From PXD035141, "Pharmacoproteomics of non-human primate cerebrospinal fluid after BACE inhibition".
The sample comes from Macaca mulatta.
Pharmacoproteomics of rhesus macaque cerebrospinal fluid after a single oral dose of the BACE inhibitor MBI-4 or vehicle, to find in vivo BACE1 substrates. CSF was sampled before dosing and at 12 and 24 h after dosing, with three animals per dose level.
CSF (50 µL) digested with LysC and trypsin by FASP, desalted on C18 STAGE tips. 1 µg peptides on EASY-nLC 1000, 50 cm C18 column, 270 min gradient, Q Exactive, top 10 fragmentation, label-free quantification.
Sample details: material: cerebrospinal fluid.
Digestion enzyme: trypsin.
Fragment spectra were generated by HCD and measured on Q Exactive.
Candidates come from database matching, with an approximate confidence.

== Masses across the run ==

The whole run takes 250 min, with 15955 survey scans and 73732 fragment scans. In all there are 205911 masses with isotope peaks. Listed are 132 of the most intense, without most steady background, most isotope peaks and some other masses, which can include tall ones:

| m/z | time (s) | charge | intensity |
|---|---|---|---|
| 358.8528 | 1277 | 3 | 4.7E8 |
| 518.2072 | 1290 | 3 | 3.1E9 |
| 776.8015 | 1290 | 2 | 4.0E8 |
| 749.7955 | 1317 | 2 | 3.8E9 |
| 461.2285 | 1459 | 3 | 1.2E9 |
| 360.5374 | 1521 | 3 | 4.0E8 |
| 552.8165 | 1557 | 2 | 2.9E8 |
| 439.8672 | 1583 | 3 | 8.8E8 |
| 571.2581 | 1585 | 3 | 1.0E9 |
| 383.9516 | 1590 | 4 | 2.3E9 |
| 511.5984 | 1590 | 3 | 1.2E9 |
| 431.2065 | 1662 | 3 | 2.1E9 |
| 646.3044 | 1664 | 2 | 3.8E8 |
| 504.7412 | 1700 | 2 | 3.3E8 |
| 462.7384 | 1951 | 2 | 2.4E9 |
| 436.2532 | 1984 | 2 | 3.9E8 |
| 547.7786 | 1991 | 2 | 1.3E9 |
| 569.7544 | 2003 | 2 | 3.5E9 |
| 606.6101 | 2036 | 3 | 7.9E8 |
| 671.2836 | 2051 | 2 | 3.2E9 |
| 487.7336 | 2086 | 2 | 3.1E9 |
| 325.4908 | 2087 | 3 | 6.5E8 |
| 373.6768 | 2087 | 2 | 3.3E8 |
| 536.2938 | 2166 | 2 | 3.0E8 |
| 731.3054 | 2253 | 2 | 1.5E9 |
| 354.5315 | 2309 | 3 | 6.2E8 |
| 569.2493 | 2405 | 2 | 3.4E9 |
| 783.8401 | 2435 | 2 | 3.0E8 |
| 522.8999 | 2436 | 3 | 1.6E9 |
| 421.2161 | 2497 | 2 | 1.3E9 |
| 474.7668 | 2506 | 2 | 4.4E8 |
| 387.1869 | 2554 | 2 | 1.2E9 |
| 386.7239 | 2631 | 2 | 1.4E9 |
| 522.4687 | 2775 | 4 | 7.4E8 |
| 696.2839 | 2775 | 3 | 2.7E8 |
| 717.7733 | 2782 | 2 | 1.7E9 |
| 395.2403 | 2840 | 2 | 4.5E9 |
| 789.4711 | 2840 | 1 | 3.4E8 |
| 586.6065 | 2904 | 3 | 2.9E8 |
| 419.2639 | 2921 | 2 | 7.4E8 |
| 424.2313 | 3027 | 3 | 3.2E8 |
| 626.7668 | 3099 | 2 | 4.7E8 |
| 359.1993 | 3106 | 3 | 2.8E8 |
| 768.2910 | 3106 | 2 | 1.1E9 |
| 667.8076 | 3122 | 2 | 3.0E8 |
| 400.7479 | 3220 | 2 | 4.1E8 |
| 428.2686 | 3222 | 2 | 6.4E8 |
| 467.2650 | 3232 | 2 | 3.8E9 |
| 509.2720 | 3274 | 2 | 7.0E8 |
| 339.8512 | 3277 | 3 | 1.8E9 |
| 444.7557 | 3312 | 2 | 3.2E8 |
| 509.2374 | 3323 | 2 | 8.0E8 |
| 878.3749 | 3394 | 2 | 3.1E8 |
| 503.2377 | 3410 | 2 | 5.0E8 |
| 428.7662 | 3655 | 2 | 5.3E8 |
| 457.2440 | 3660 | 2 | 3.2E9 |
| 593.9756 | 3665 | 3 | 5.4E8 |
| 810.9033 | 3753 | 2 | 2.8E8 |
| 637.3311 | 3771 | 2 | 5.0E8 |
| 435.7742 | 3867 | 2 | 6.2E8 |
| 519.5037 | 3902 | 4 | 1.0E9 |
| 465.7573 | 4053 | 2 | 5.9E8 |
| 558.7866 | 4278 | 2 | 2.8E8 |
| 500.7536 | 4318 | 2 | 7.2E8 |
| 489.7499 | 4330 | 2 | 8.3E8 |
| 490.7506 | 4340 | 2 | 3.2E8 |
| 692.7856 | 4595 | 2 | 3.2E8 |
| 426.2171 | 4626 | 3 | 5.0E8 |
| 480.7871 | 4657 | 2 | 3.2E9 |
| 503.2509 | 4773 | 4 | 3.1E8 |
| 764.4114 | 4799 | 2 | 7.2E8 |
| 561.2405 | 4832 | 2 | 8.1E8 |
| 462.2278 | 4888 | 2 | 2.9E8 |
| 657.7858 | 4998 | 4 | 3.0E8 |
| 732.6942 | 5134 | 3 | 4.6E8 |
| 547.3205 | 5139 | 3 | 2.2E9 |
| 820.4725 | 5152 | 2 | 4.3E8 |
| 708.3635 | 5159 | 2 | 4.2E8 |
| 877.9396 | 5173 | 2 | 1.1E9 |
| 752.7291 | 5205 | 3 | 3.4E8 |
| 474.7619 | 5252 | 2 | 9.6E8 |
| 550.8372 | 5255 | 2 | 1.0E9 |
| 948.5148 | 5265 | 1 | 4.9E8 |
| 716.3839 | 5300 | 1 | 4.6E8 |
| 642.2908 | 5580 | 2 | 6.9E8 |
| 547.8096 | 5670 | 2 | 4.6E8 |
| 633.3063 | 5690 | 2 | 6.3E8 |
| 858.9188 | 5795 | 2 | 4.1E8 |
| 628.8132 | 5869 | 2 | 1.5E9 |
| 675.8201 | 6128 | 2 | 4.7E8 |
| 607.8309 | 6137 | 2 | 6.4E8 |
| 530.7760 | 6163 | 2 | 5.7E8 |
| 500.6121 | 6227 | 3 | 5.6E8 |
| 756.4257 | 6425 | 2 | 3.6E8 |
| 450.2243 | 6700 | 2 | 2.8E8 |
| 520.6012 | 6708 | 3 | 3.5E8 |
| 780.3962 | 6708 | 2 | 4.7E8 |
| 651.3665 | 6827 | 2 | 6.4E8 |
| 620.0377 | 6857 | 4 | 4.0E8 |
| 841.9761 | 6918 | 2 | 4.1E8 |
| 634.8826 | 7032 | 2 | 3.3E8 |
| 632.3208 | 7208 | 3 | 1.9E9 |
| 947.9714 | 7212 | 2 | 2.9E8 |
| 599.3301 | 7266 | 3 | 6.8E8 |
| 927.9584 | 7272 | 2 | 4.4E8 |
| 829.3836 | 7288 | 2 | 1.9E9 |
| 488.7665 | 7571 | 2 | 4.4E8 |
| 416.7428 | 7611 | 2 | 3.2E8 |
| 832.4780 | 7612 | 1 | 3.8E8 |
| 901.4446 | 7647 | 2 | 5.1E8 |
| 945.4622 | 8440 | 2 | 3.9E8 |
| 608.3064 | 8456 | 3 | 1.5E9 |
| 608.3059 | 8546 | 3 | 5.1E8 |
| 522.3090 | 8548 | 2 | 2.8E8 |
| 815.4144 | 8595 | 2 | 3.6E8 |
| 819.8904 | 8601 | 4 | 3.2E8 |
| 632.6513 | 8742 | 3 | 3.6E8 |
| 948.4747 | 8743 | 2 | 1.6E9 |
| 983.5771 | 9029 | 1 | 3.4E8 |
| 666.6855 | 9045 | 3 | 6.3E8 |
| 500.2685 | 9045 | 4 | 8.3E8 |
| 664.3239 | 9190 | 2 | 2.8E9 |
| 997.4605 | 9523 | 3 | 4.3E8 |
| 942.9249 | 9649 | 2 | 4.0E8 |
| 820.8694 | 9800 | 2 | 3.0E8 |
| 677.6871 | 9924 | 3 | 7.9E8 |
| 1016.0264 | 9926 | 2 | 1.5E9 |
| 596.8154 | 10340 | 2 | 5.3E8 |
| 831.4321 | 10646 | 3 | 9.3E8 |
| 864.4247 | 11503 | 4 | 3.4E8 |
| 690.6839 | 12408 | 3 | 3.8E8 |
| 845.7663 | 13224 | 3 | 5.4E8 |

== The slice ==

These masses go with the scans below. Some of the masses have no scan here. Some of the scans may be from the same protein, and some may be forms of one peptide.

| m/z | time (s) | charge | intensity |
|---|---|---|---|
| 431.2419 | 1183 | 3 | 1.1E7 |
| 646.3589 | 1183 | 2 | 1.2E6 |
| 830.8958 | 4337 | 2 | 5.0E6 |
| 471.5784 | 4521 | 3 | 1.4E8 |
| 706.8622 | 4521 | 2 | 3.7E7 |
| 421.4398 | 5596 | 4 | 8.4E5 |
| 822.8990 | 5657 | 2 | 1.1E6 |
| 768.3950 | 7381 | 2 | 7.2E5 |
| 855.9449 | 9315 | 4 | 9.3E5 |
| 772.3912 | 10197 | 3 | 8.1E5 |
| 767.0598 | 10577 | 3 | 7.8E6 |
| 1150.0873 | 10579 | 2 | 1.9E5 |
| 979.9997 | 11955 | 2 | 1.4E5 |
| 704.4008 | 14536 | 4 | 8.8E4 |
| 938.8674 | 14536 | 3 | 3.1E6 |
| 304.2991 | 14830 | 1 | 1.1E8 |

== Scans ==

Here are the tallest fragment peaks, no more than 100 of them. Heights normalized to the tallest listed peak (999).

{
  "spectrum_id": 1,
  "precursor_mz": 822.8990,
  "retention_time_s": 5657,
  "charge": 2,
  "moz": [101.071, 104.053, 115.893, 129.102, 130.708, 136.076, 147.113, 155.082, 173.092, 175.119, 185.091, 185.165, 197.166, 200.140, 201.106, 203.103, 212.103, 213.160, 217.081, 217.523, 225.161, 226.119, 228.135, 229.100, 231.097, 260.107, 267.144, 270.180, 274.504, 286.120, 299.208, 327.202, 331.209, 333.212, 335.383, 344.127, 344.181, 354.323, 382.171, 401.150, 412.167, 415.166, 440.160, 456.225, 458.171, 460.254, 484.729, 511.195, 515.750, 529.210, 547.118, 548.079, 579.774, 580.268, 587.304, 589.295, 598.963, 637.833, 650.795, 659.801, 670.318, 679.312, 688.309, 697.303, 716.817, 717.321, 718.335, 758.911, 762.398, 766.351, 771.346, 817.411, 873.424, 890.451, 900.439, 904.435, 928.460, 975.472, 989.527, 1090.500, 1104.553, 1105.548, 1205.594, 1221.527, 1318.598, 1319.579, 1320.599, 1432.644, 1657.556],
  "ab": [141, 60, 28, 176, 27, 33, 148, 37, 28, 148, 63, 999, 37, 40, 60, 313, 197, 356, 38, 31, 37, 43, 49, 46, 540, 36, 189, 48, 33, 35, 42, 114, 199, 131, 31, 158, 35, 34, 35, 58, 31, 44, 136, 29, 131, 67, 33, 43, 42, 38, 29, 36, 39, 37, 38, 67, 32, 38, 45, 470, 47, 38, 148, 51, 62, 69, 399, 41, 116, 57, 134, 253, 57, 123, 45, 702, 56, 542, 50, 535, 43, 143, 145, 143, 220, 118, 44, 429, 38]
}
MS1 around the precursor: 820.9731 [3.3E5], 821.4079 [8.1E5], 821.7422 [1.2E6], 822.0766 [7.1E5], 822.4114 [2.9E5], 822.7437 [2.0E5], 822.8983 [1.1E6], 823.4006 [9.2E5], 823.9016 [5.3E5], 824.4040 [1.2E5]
Putative IDs:
1) LVGGPMDASVEEEGVR (secure)
Protein: Cystatin-C (CST3, O19092)
Peaks accounted for:
| m/z | ion |
|---|---|
| 104.05 | imm M |
| 155.08 | internal-GP |
| 175.12 | y1 |
| 185.17 | a2 |
| 201.11 | internal-PM-CO |
| 212.10 | internal-GGP |
| 213.16 | b2 |
| 229.10 | internal-PM |
| 270.18 | b3 |
| 286.12 | internal-GPM |
| 299.21 | a4 |
| 327.20 | b4 |
| 331.21 | y3 |
| 344.13 | internal-PMD |
| 401.15 | internal-GPMD |
| 415.17 | internal-PMDA |
| 460.25 | y4 |
| 589.30 | y5 |
| 650.80 | y12-H2O++ |
| 659.80 | y12++ |
| 670.32 | b7 |
| 679.31 | y13-H2O++ |
| 688.31 | y13++ |
| 716.82 | y14++ |
| 717.32 | y14++ isotope |
| 718.34 | y6 |
| 766.35 | y15++ |
| 817.41 | y7 |
| 904.44 | y8 |
| 975.47 | y9 |
| 1090.50 | y10 |
| 1221.53 | y11 |
| 1318.60 | y12 |
| 1432.64 | y14 |
Apparently also in the isolation window: TEIDKPSQMQVTDVQDNSISVK, charge 3, m/z 821.41; its peaks: y1 147.11, b2 231.10, y3 333.21, b3 344.18, b5 587.30, y7 762.40, y8 890.45, y9 989.53, y10 1104.55, y11 1205.59

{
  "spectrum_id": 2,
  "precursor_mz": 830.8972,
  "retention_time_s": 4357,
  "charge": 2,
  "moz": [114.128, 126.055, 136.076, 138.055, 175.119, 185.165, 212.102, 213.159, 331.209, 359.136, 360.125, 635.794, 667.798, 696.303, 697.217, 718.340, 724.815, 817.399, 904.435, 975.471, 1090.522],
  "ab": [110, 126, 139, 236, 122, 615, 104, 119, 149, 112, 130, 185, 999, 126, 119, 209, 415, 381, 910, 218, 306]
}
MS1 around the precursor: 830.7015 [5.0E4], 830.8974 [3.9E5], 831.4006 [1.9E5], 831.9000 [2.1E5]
Relative to scan 1, the neutral mass is about 16.00 Da heavier. Recurring here: scan 1's b2, y1, y3, y6, y7, y8 and y9. Moved by the same mass, divided by the ion's charge: that scan's y12++ to 667.80, y13++ to 696.30, y14++ to 724.82.
Putative IDs:
1) LVGGPM[Oxidation]DASVEEEGVR (secure)
Protein: Cystatin-C (CST3, O19092)
Peaks accounted for:
| m/z | ion |
|---|---|
| 175.12 | y1 |
| 185.17 | a2 |
| 212.10 | internal-GGP |
| 213.16 | b2 |
| 331.21 | y3 |
| 359.14 | internal-GGPM[Oxidation] |
| 635.79 | y12-CH4SO++ |
| 667.80 | y12++ |
| 696.30 | y13++ |
| 718.34 | y6 |
| 724.82 | y14++ |
| 817.40 | y7 |
| 904.44 | y8 |
| 975.47 | y9 |

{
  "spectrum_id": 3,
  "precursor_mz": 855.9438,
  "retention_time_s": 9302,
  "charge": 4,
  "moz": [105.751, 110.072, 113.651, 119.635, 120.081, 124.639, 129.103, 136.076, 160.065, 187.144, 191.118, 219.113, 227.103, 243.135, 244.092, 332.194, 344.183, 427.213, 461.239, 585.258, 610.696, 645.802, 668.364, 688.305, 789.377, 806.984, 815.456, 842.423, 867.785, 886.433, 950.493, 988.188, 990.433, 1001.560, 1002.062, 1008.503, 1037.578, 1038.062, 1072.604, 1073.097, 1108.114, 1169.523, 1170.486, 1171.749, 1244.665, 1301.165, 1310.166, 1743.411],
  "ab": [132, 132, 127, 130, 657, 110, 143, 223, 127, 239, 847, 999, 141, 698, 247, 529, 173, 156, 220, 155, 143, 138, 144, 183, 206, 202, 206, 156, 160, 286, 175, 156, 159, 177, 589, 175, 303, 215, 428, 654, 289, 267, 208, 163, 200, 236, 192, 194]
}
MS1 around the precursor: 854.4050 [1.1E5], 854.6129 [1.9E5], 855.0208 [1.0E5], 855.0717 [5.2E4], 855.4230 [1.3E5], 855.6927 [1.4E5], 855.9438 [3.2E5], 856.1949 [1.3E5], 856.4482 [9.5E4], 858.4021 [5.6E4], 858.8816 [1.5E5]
Putative IDs:
1) AFLEVNEEGSEAAASTAIGIAGRSLNPNRVTFK with an M+1 precursor (probable)
2) AFLEVN[Deamidated]EEGSEAAASTAIGIAGRSLNPNRVTFK (outside chance)
Protein: Antithrombin-III (SERPINC1, A0N066)
Fragments explained for the first candidate:
| m/z | ion |
|---|---|
| 120.08 | imm F |
| 129.10 | y1-H2O |
| 191.12 | a2 |
| 219.11 | b2 |
| 332.19 | b3 |
| 461.24 | b4 |
| 815.46 | y15++ |
| 1001.56 | y19++ |
| 1002.06 | y19++ isotope |
| 1072.60 | y21++ |
| 1073.10 | y21++ isotope |
| 1108.11 | y22++ |
| 1244.67 | y25++ |

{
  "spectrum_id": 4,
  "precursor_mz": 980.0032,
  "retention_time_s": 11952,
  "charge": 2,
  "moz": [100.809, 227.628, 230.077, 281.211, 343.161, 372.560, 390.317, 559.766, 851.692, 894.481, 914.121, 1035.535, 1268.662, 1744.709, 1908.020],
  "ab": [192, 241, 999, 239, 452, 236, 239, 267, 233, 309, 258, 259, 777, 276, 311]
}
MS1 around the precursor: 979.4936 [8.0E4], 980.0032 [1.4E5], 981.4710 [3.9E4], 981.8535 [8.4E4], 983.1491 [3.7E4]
Putative IDs:
1) DNIFLSPLSVSTAFAM[Oxidation]TK with an M+1 precursor (uncertain)
2) DNIFLSP[Oxidation]LSVSTAFAMTK with an M+1 precursor (outside chance)
Protein: Antithrombin-III (SERPINC1, A0N066), if the peptide is right
Fragments explained for the first candidate:
| m/z | ion |
|---|---|
| 230.08 | b2 |
| 343.16 | b3 |
| 1268.66 | y12 |

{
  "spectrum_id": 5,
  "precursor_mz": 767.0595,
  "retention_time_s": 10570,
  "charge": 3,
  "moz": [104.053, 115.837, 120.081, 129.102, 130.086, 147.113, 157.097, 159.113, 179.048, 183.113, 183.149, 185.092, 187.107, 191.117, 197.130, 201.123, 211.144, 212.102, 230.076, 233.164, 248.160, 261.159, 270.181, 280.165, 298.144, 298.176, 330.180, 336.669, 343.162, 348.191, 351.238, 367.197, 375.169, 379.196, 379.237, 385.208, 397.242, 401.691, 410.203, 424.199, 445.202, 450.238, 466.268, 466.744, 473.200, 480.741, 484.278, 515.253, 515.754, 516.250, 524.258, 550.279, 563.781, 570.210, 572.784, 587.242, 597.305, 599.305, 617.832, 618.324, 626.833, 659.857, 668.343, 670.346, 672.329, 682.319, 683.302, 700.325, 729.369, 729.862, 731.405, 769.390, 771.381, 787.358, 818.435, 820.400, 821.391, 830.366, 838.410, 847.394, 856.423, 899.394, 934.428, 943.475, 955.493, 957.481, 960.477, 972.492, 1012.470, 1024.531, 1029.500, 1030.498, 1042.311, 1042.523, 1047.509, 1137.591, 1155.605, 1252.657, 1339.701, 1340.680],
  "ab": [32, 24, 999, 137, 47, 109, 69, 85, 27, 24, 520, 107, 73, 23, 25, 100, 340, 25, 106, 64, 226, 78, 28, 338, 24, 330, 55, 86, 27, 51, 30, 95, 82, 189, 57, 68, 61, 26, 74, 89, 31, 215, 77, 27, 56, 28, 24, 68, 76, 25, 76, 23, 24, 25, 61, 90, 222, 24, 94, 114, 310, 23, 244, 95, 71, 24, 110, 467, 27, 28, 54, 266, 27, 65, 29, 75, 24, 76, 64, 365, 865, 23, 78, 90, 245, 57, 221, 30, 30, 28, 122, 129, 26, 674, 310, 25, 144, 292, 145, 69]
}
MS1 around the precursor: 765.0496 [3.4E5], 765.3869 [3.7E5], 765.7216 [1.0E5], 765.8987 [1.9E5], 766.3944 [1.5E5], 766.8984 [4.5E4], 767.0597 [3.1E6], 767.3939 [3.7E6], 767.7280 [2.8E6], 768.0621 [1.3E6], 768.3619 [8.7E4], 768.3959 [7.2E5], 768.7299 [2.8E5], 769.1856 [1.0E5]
Putative IDs:
1) NDKDNIFLSPLSVSTAFAMTK (secure)
Protein: Antithrombin-III (SERPINC1, A0N066)
Peaks accounted for:
| m/z | ion |
|---|---|
| 104.05 | imm M |
| 120.08 | imm F |
| 129.10 | y1-H2O |
| 130.09 | y1-NH3 |
| 147.11 | y1 |
| 157.10 | internal-SP-CO |
| 159.11 | internal-SV-CO |
| 183.11 | internal-LS-H2O |
| 183.15 | internal-PL-CO |
| 185.09 | internal-SP |
| 187.11 | internal-SV |
| 201.12 | internal-LS |
| 211.14 | internal-PL |
| 230.08 | b2 |
| 233.16 | internal-IF-CO |
| 248.16 | y2 |
| 261.16 | internal-IF |
| 280.17 | internal-LSP-H2O |
| 298.18 | internal-LSP |
| 330.18 | a3 |
| 343.16 | internal-DNI |
| 348.19 | internal-FLS |
| 379.20 | y3 |
| 385.21 | internal-SPLS |
| 397.24 | internal-PLSV |
| 424.20 | b7++ |
| 445.20 | a4 |
| 450.24 | y4 |
| 473.20 | b4 |
| 480.74 | b8++ |
| 484.28 | internal-PLSVS |
| 515.25 | b9-H2O++ |
| 515.75 | b9-H2O++ isotope |
| 524.26 | b9++ |
| 563.78 | b10-H2O++ |
| 570.21 | b5-NH3 |
| 572.78 | b10++ |
| 587.24 | b5 |
| 597.31 | y5 |
| 617.83 | y12-H2O++ |
| 618.32 | y12-NH3++ |
| 626.83 | y12++ |
| 668.34 | y6 |
| 670.35 | y13++ |
| 672.33 | a6 |
| 682.32 | b6-H2O |
| 683.30 | b6-NH3 |
| 700.33 | b6 |
| 769.39 | y7 |
| 830.37 | b7-NH3 |
| 838.41 | y8-H2O |
| 847.39 | b7 |
| 856.42 | y8 |
| 955.49 | y9 |
| 960.48 | b8 |
| 1029.50 | b9-H2O |
| 1030.50 | b9-H2O isotope |
| 1042.52 | y10 |
| 1047.51 | b9 |
| 1137.59 | y11-H2O |
| 1155.61 | y11 |
| 1252.66 | y12 |
| 1339.70 | y13 |

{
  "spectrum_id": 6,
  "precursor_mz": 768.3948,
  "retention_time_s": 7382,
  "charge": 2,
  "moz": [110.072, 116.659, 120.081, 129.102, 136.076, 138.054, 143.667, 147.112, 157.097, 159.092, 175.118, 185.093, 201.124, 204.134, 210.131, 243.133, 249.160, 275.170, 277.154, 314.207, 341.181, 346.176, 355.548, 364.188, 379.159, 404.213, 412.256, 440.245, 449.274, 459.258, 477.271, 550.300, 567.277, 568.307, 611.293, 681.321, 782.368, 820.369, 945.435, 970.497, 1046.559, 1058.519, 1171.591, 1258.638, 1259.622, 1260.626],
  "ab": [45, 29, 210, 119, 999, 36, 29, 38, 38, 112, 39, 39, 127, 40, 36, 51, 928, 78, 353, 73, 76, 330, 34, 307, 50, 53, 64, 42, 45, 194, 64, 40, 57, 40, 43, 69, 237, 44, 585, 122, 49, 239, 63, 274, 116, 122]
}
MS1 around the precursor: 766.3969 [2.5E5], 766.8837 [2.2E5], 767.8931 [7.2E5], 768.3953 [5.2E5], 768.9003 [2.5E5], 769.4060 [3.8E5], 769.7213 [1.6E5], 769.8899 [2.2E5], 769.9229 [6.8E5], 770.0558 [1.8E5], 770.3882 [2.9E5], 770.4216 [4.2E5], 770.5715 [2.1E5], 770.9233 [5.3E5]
Putative IDs:
1) YLSLIYTNYEAGK with an M+1 precursor (secure)
Protein: Glutathione S-transferase P (GSTP1, Q28514)
Peaks accounted for:
| m/z | ion |
|---|---|
| 129.10 | y1-H2O |
| 136.08 | imm Y |
| 147.11 | y1 |
| 201.12 | internal-LS |
| 204.13 | y2 |
| 249.16 | a2 |
| 275.17 | y3 |
| 277.15 | b2 |
| 314.21 | internal-LSL |
| 346.18 | b3-H2O |
| 364.19 | b3 |
| 379.16 | internal-YTN |
| 404.21 | y4 |
| 449.27 | a4 |
| 459.26 | b4-H2O |
| 477.27 | b4 |
| 567.28 | y5 |
| 681.32 | y6 |
| 782.37 | y7 |
| 945.44 | y8 |
| 1058.52 | y9 |
| 1171.59 | y10 |
| 1258.64 | y11 |
| 1260.63 | b10 |

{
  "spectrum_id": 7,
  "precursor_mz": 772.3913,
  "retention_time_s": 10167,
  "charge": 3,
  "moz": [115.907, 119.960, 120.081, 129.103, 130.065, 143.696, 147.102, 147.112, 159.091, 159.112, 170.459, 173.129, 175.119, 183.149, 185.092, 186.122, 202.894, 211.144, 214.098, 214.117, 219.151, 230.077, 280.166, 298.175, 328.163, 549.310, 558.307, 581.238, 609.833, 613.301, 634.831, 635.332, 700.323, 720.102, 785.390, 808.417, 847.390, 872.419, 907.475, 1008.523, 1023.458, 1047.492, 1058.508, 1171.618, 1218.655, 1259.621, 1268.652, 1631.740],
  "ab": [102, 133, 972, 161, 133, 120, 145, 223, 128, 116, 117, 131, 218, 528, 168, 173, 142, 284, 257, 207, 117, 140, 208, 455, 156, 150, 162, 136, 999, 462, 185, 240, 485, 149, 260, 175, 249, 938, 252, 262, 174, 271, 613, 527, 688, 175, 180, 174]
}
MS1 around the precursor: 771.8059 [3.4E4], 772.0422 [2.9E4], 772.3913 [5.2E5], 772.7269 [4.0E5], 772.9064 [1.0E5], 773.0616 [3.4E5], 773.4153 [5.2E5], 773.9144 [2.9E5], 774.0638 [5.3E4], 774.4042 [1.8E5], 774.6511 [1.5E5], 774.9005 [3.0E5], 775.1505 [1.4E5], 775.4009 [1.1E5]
Compared with scan 5, the neutral mass is about 16.00 Da heavier. The peaks in common include that scan's b2, b6, b7, b9 and y1. Shifted by that mass: scan 5's y5 to 613.30, y7 to 785.39, y8 to 872.42, y10 to 1058.51, y11 to 1171.62.
Putative IDs:
1) NDKDNIFLSPLSVSTAFAM[Oxidation]TK (secure)
Protein: Antithrombin-III (SERPINC1, A0N066)
Peaks accounted for:
| m/z | ion |
|---|---|
| 120.08 | imm F |
| 129.10 | y1-H2O |
| 147.11 | y1 |
| 183.15 | internal-PL-CO |
| 185.09 | internal-SP |
| 211.14 | internal-PL |
| 230.08 | b2 |
| 280.17 | internal-LSP-H2O |
| 298.18 | internal-LSP |
| 613.30 | y5 |
| 634.83 | y12++ |
| 635.33 | y12++ isotope |
| 700.32 | b6 |
| 785.39 | y7 |
| 808.42 | y15++ |
| 847.39 | b7 |
| 872.42 | y8 |
| 1047.49 | b9 |
| 1058.51 | y10 |
| 1171.62 | y11 |
| 1268.65 | y12 |

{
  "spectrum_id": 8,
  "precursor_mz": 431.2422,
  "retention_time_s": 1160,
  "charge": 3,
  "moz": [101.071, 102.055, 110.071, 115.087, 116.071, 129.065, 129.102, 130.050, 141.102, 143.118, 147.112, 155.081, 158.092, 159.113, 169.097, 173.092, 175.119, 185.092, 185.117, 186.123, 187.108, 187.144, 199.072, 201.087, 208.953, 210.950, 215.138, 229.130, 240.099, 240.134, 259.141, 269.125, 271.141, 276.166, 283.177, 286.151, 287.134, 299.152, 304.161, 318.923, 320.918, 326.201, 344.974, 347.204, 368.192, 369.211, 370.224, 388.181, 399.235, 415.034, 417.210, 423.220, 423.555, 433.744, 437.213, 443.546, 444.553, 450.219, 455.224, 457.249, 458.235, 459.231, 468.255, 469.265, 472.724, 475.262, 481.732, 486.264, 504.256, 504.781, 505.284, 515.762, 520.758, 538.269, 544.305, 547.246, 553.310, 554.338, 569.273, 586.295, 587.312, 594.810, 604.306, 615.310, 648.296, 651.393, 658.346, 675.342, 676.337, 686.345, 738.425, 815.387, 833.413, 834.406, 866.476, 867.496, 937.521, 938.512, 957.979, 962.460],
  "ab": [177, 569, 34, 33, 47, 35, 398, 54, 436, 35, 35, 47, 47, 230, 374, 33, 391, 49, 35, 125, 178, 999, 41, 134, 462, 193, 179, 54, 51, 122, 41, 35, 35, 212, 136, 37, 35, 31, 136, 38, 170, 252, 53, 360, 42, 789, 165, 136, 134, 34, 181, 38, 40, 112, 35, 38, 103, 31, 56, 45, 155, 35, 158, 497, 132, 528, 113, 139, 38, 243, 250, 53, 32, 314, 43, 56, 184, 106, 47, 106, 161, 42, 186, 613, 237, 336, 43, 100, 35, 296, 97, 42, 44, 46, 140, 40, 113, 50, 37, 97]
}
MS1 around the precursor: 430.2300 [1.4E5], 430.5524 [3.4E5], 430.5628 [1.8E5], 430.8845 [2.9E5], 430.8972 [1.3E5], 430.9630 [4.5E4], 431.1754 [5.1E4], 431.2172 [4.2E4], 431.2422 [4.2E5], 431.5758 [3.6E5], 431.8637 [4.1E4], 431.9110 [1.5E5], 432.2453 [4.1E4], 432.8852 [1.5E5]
Putative IDs:
1) VSPAAGASPGKPPR (secure)
Protein: Cystatin-C (CST3, O19092)
Peaks accounted for:
| m/z | ion |
|---|---|
| 158.09 | y1-NH3 |
| 159.11 | a2 |
| 169.10 | b2-H2O |
| 175.12 | y1 |
| 185.12 | y3++ |
| 187.11 | b2 |
| 240.13 | internal-PAA |
| 271.14 | internal-AAGA |
| 283.18 | internal-PGK |
| 287.13 | internal-AGAS |
| 326.20 | y6++ |
| 368.19 | internal-PAAGA |
| 369.21 | y12+++ |
| 433.74 | y9++ |
| 455.22 | internal-PAAGAS |
| 469.27 | y10++ |
| 504.78 | y11++ |
| 505.28 | y11++ isotope |
| 544.31 | y12-H2O++ |
| 553.31 | y12++ |
| 554.34 | y5 |
| 651.39 | y6 |
| 738.43 | y7 |
| 866.48 | y9 |
| 937.52 | y10 |

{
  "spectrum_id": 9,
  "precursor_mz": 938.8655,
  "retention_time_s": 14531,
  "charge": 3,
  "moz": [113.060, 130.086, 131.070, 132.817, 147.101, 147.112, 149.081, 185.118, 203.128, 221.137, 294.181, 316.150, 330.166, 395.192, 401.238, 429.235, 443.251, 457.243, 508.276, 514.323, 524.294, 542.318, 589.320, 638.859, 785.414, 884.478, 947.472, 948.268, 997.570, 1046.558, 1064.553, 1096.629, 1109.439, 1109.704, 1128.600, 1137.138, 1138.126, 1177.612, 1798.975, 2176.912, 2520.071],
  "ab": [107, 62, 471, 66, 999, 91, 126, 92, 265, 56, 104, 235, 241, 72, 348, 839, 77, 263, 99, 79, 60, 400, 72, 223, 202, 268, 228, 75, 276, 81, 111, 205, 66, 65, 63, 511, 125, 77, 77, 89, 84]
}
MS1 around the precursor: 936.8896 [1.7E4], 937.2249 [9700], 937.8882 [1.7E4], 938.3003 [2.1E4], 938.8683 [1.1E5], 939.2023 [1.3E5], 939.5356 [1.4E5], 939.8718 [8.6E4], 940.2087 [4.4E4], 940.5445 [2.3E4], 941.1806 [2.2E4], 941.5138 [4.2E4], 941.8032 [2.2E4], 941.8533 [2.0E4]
Putative IDs:
1) ITDVIPPEAINELTVLVLVNTIYFK (probable)
Protein: Antithrombin-III (SERPINC1, A0N066)
Peaks accounted for:
| m/z | ion |
|---|---|
| 130.09 | y1-NH3 |
| 147.11 | y1 |
| 294.18 | y2 |
| 316.15 | internal-TDV |
| 330.17 | b3 |
| 395.19 | internal-PPEA |
| 401.24 | a4 |
| 429.24 | b4 |
| 443.25 | internal-ELTV |
| 457.24 | y3 |
| 508.28 | internal-PPEAI |
| 514.32 | a5 |
| 542.32 | b5 |
| 785.41 | y6 |
| 884.48 | y7 |
| 997.57 | y8 |
| 1096.63 | y9 |
| 1137.14 | y20++ |

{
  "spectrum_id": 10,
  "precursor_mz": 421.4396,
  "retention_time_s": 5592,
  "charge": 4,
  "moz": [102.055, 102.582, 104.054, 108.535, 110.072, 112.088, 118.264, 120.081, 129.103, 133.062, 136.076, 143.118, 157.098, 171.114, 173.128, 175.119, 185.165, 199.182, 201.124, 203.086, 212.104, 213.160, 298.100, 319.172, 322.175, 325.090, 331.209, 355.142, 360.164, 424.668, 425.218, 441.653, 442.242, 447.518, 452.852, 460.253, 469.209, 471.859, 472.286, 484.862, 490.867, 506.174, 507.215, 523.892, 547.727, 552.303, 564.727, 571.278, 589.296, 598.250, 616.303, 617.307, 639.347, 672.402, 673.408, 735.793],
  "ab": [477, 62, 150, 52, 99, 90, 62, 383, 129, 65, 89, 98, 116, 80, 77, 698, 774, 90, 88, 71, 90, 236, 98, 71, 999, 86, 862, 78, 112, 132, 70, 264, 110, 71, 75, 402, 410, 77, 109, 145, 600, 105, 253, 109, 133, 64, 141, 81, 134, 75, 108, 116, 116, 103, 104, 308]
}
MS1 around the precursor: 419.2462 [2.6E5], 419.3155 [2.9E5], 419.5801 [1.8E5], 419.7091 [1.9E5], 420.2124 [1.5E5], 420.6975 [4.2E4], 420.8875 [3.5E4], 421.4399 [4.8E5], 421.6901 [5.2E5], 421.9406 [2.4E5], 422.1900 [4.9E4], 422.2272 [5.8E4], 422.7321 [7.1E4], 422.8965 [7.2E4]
Putative IDs:
1) LVGGPMDASVEEEGVR, carrying a calcium ion in place of two protons (+37.947 Da) at an undetermined site (uncertain)
Protein: Cystatin-C (CST3, O19092), if the peptide is right
Peaks accounted for:
| m/z | ion |
|---|---|
| 102.06 | imm E |
| 104.05 | imm M |
| 112.09 | imm R-NH3 |
| 175.12 | y1 |
| 185.17 | a2 |
| 212.10 | internal-GGP |
| 213.16 | b2 |
| 331.21 | y3 |
| 442.24 | y4-H2O |
| 460.25 | y4 |
| 507.22 | y9++ |
| 564.73 | y10++ |
| 571.28 | y5-H2O |
| 589.30 | y5 |
| 735.79 | y14++ |

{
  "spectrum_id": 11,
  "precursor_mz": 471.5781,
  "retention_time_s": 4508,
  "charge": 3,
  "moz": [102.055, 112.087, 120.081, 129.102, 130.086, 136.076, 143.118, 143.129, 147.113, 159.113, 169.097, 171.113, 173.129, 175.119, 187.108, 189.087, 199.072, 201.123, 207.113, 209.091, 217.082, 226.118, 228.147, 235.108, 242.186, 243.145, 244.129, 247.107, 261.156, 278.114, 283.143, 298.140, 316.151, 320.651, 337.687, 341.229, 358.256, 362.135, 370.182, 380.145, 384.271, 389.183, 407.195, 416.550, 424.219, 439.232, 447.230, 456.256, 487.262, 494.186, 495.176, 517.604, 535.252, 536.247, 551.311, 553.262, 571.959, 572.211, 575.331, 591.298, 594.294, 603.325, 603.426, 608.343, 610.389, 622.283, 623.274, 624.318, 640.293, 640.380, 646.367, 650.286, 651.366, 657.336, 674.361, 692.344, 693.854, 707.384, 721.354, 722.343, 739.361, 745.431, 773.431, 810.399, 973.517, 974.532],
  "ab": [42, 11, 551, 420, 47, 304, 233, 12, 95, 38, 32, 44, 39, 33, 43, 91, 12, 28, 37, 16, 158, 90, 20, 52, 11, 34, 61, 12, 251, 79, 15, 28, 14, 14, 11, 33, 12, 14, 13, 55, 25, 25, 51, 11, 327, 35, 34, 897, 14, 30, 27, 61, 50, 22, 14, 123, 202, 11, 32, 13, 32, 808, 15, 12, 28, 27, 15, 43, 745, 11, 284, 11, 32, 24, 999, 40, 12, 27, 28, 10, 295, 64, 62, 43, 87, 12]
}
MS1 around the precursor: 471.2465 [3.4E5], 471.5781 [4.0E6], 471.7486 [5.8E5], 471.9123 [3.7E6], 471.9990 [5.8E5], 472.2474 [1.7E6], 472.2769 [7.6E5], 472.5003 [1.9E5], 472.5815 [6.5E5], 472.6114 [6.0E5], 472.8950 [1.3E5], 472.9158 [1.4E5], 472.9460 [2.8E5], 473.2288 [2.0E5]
Putative IDs:
1) RALDFAVSEYNK (secure)
Protein: Cystatin-C (CST3, O19092)
Peaks accounted for:
| m/z | ion |
|---|---|
| 102.06 | imm E |
| 112.09 | imm R-NH3 |
| 120.08 | imm F |
| 129.10 | y1-H2O |
| 130.09 | y1-NH3 |
| 136.08 | imm Y |
| 143.12 | internal-AV-CO |
| 147.11 | y1 |
| 159.11 | internal-VS-CO |
| 169.10 | internal-VS-H2O |
| 171.11 | internal-AV |
| 187.11 | internal-VS |
| 189.09 | internal-SE-CO |
| 199.07 | internal-SE-H2O |
| 217.08 | internal-SE |
| 228.15 | b2 |
| 243.15 | y2-H2O |
| 244.13 | y2-NH3 |
| 261.16 | y2 |
| 278.11 | internal-YN |
| 298.14 | internal-VSE-H2O |
| 316.15 | internal-VSE |
| 320.65 | y5++ |
| 337.69 | b6++ |
| 341.23 | b3 |
| 362.14 | internal-SEY-H2O |
| 370.18 | y6++ |
| 380.15 | internal-SEY |
| 407.20 | y3-NH3 |
| 424.22 | y3 |
| 439.23 | b4-NH3 |
| 456.26 | b4 |
| 494.19 | internal-SEYN |
| 535.25 | y4-H2O |
| 553.26 | y4 |
| 575.33 | a5 |
| 603.33 | b5 |
| 622.28 | y5-H2O |
| 640.29 | y5 |
| 646.37 | a6 |
| 657.34 | b6-NH3 |
| 674.36 | b6 |
| 721.35 | y6-H2O |
| 739.36 | y6 |
| 745.43 | a7 |
| 773.43 | b7 |
| 810.40 | y7 |

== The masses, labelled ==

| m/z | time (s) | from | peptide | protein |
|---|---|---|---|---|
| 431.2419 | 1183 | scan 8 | VSPAAGASPGKPPR | CST3 |
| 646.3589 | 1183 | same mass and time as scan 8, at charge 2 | VSPAAGASPGKPPR | CST3 |
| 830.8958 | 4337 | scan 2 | LVGGPM[Oxidation]DASVEEEGVR | CST3 |
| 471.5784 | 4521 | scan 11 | RALDFAVSEYNK | CST3 |
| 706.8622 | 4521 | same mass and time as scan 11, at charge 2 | RALDFAVSEYNK | CST3 |
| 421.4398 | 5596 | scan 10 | LVGGPMDASVEEEGVR and a calcium ion in place of two protons (+37.947 Da), position not fixed by the fragments (only a guess) | CST3, if the peptide is right |
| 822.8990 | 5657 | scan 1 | LVGGPMDASVEEEGVR | CST3 |
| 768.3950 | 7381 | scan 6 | YLSLIYTNYEAGK with an M+1 precursor | GSTP1 |
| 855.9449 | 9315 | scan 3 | AFLEVNEEGSEAAASTAIGIAGRSLNPNRVTFK with an M+1 precursor | SERPINC1 |
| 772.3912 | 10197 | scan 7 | NDKDNIFLSPLSVSTAFAM[Oxidation]TK | SERPINC1 |
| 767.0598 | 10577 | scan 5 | NDKDNIFLSPLSVSTAFAMTK | SERPINC1 |
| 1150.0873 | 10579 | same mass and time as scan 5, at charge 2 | NDKDNIFLSPLSVSTAFAMTK | SERPINC1 |
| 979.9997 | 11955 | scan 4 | DNIFLSPLSVSTAFAM[Oxidation]TK with an M+1 precursor (uncertain) | SERPINC1, if the peptide is right |
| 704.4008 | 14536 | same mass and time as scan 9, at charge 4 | ITDVIPPEAINELTVLVLVNTIYFK | SERPINC1 |
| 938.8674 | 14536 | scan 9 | ITDVIPPEAINELTVLVLVNTIYFK | SERPINC1 |
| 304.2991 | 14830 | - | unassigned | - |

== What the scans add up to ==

- Scans 1, 2, 8 and 11: 3 peptides of Cystatin-C (CST3, O19092). These scans cover residues 21-62 of its 146 residues. Scan 10 may belong here too.
- Scans 3, 5, 7 and 9: 3 peptides of Antithrombin-III (SERPINC1, A0N066). These scans cover residues 103-123, 230-254 and 403-435 of its 464 residues. Scan 4 may belong here too.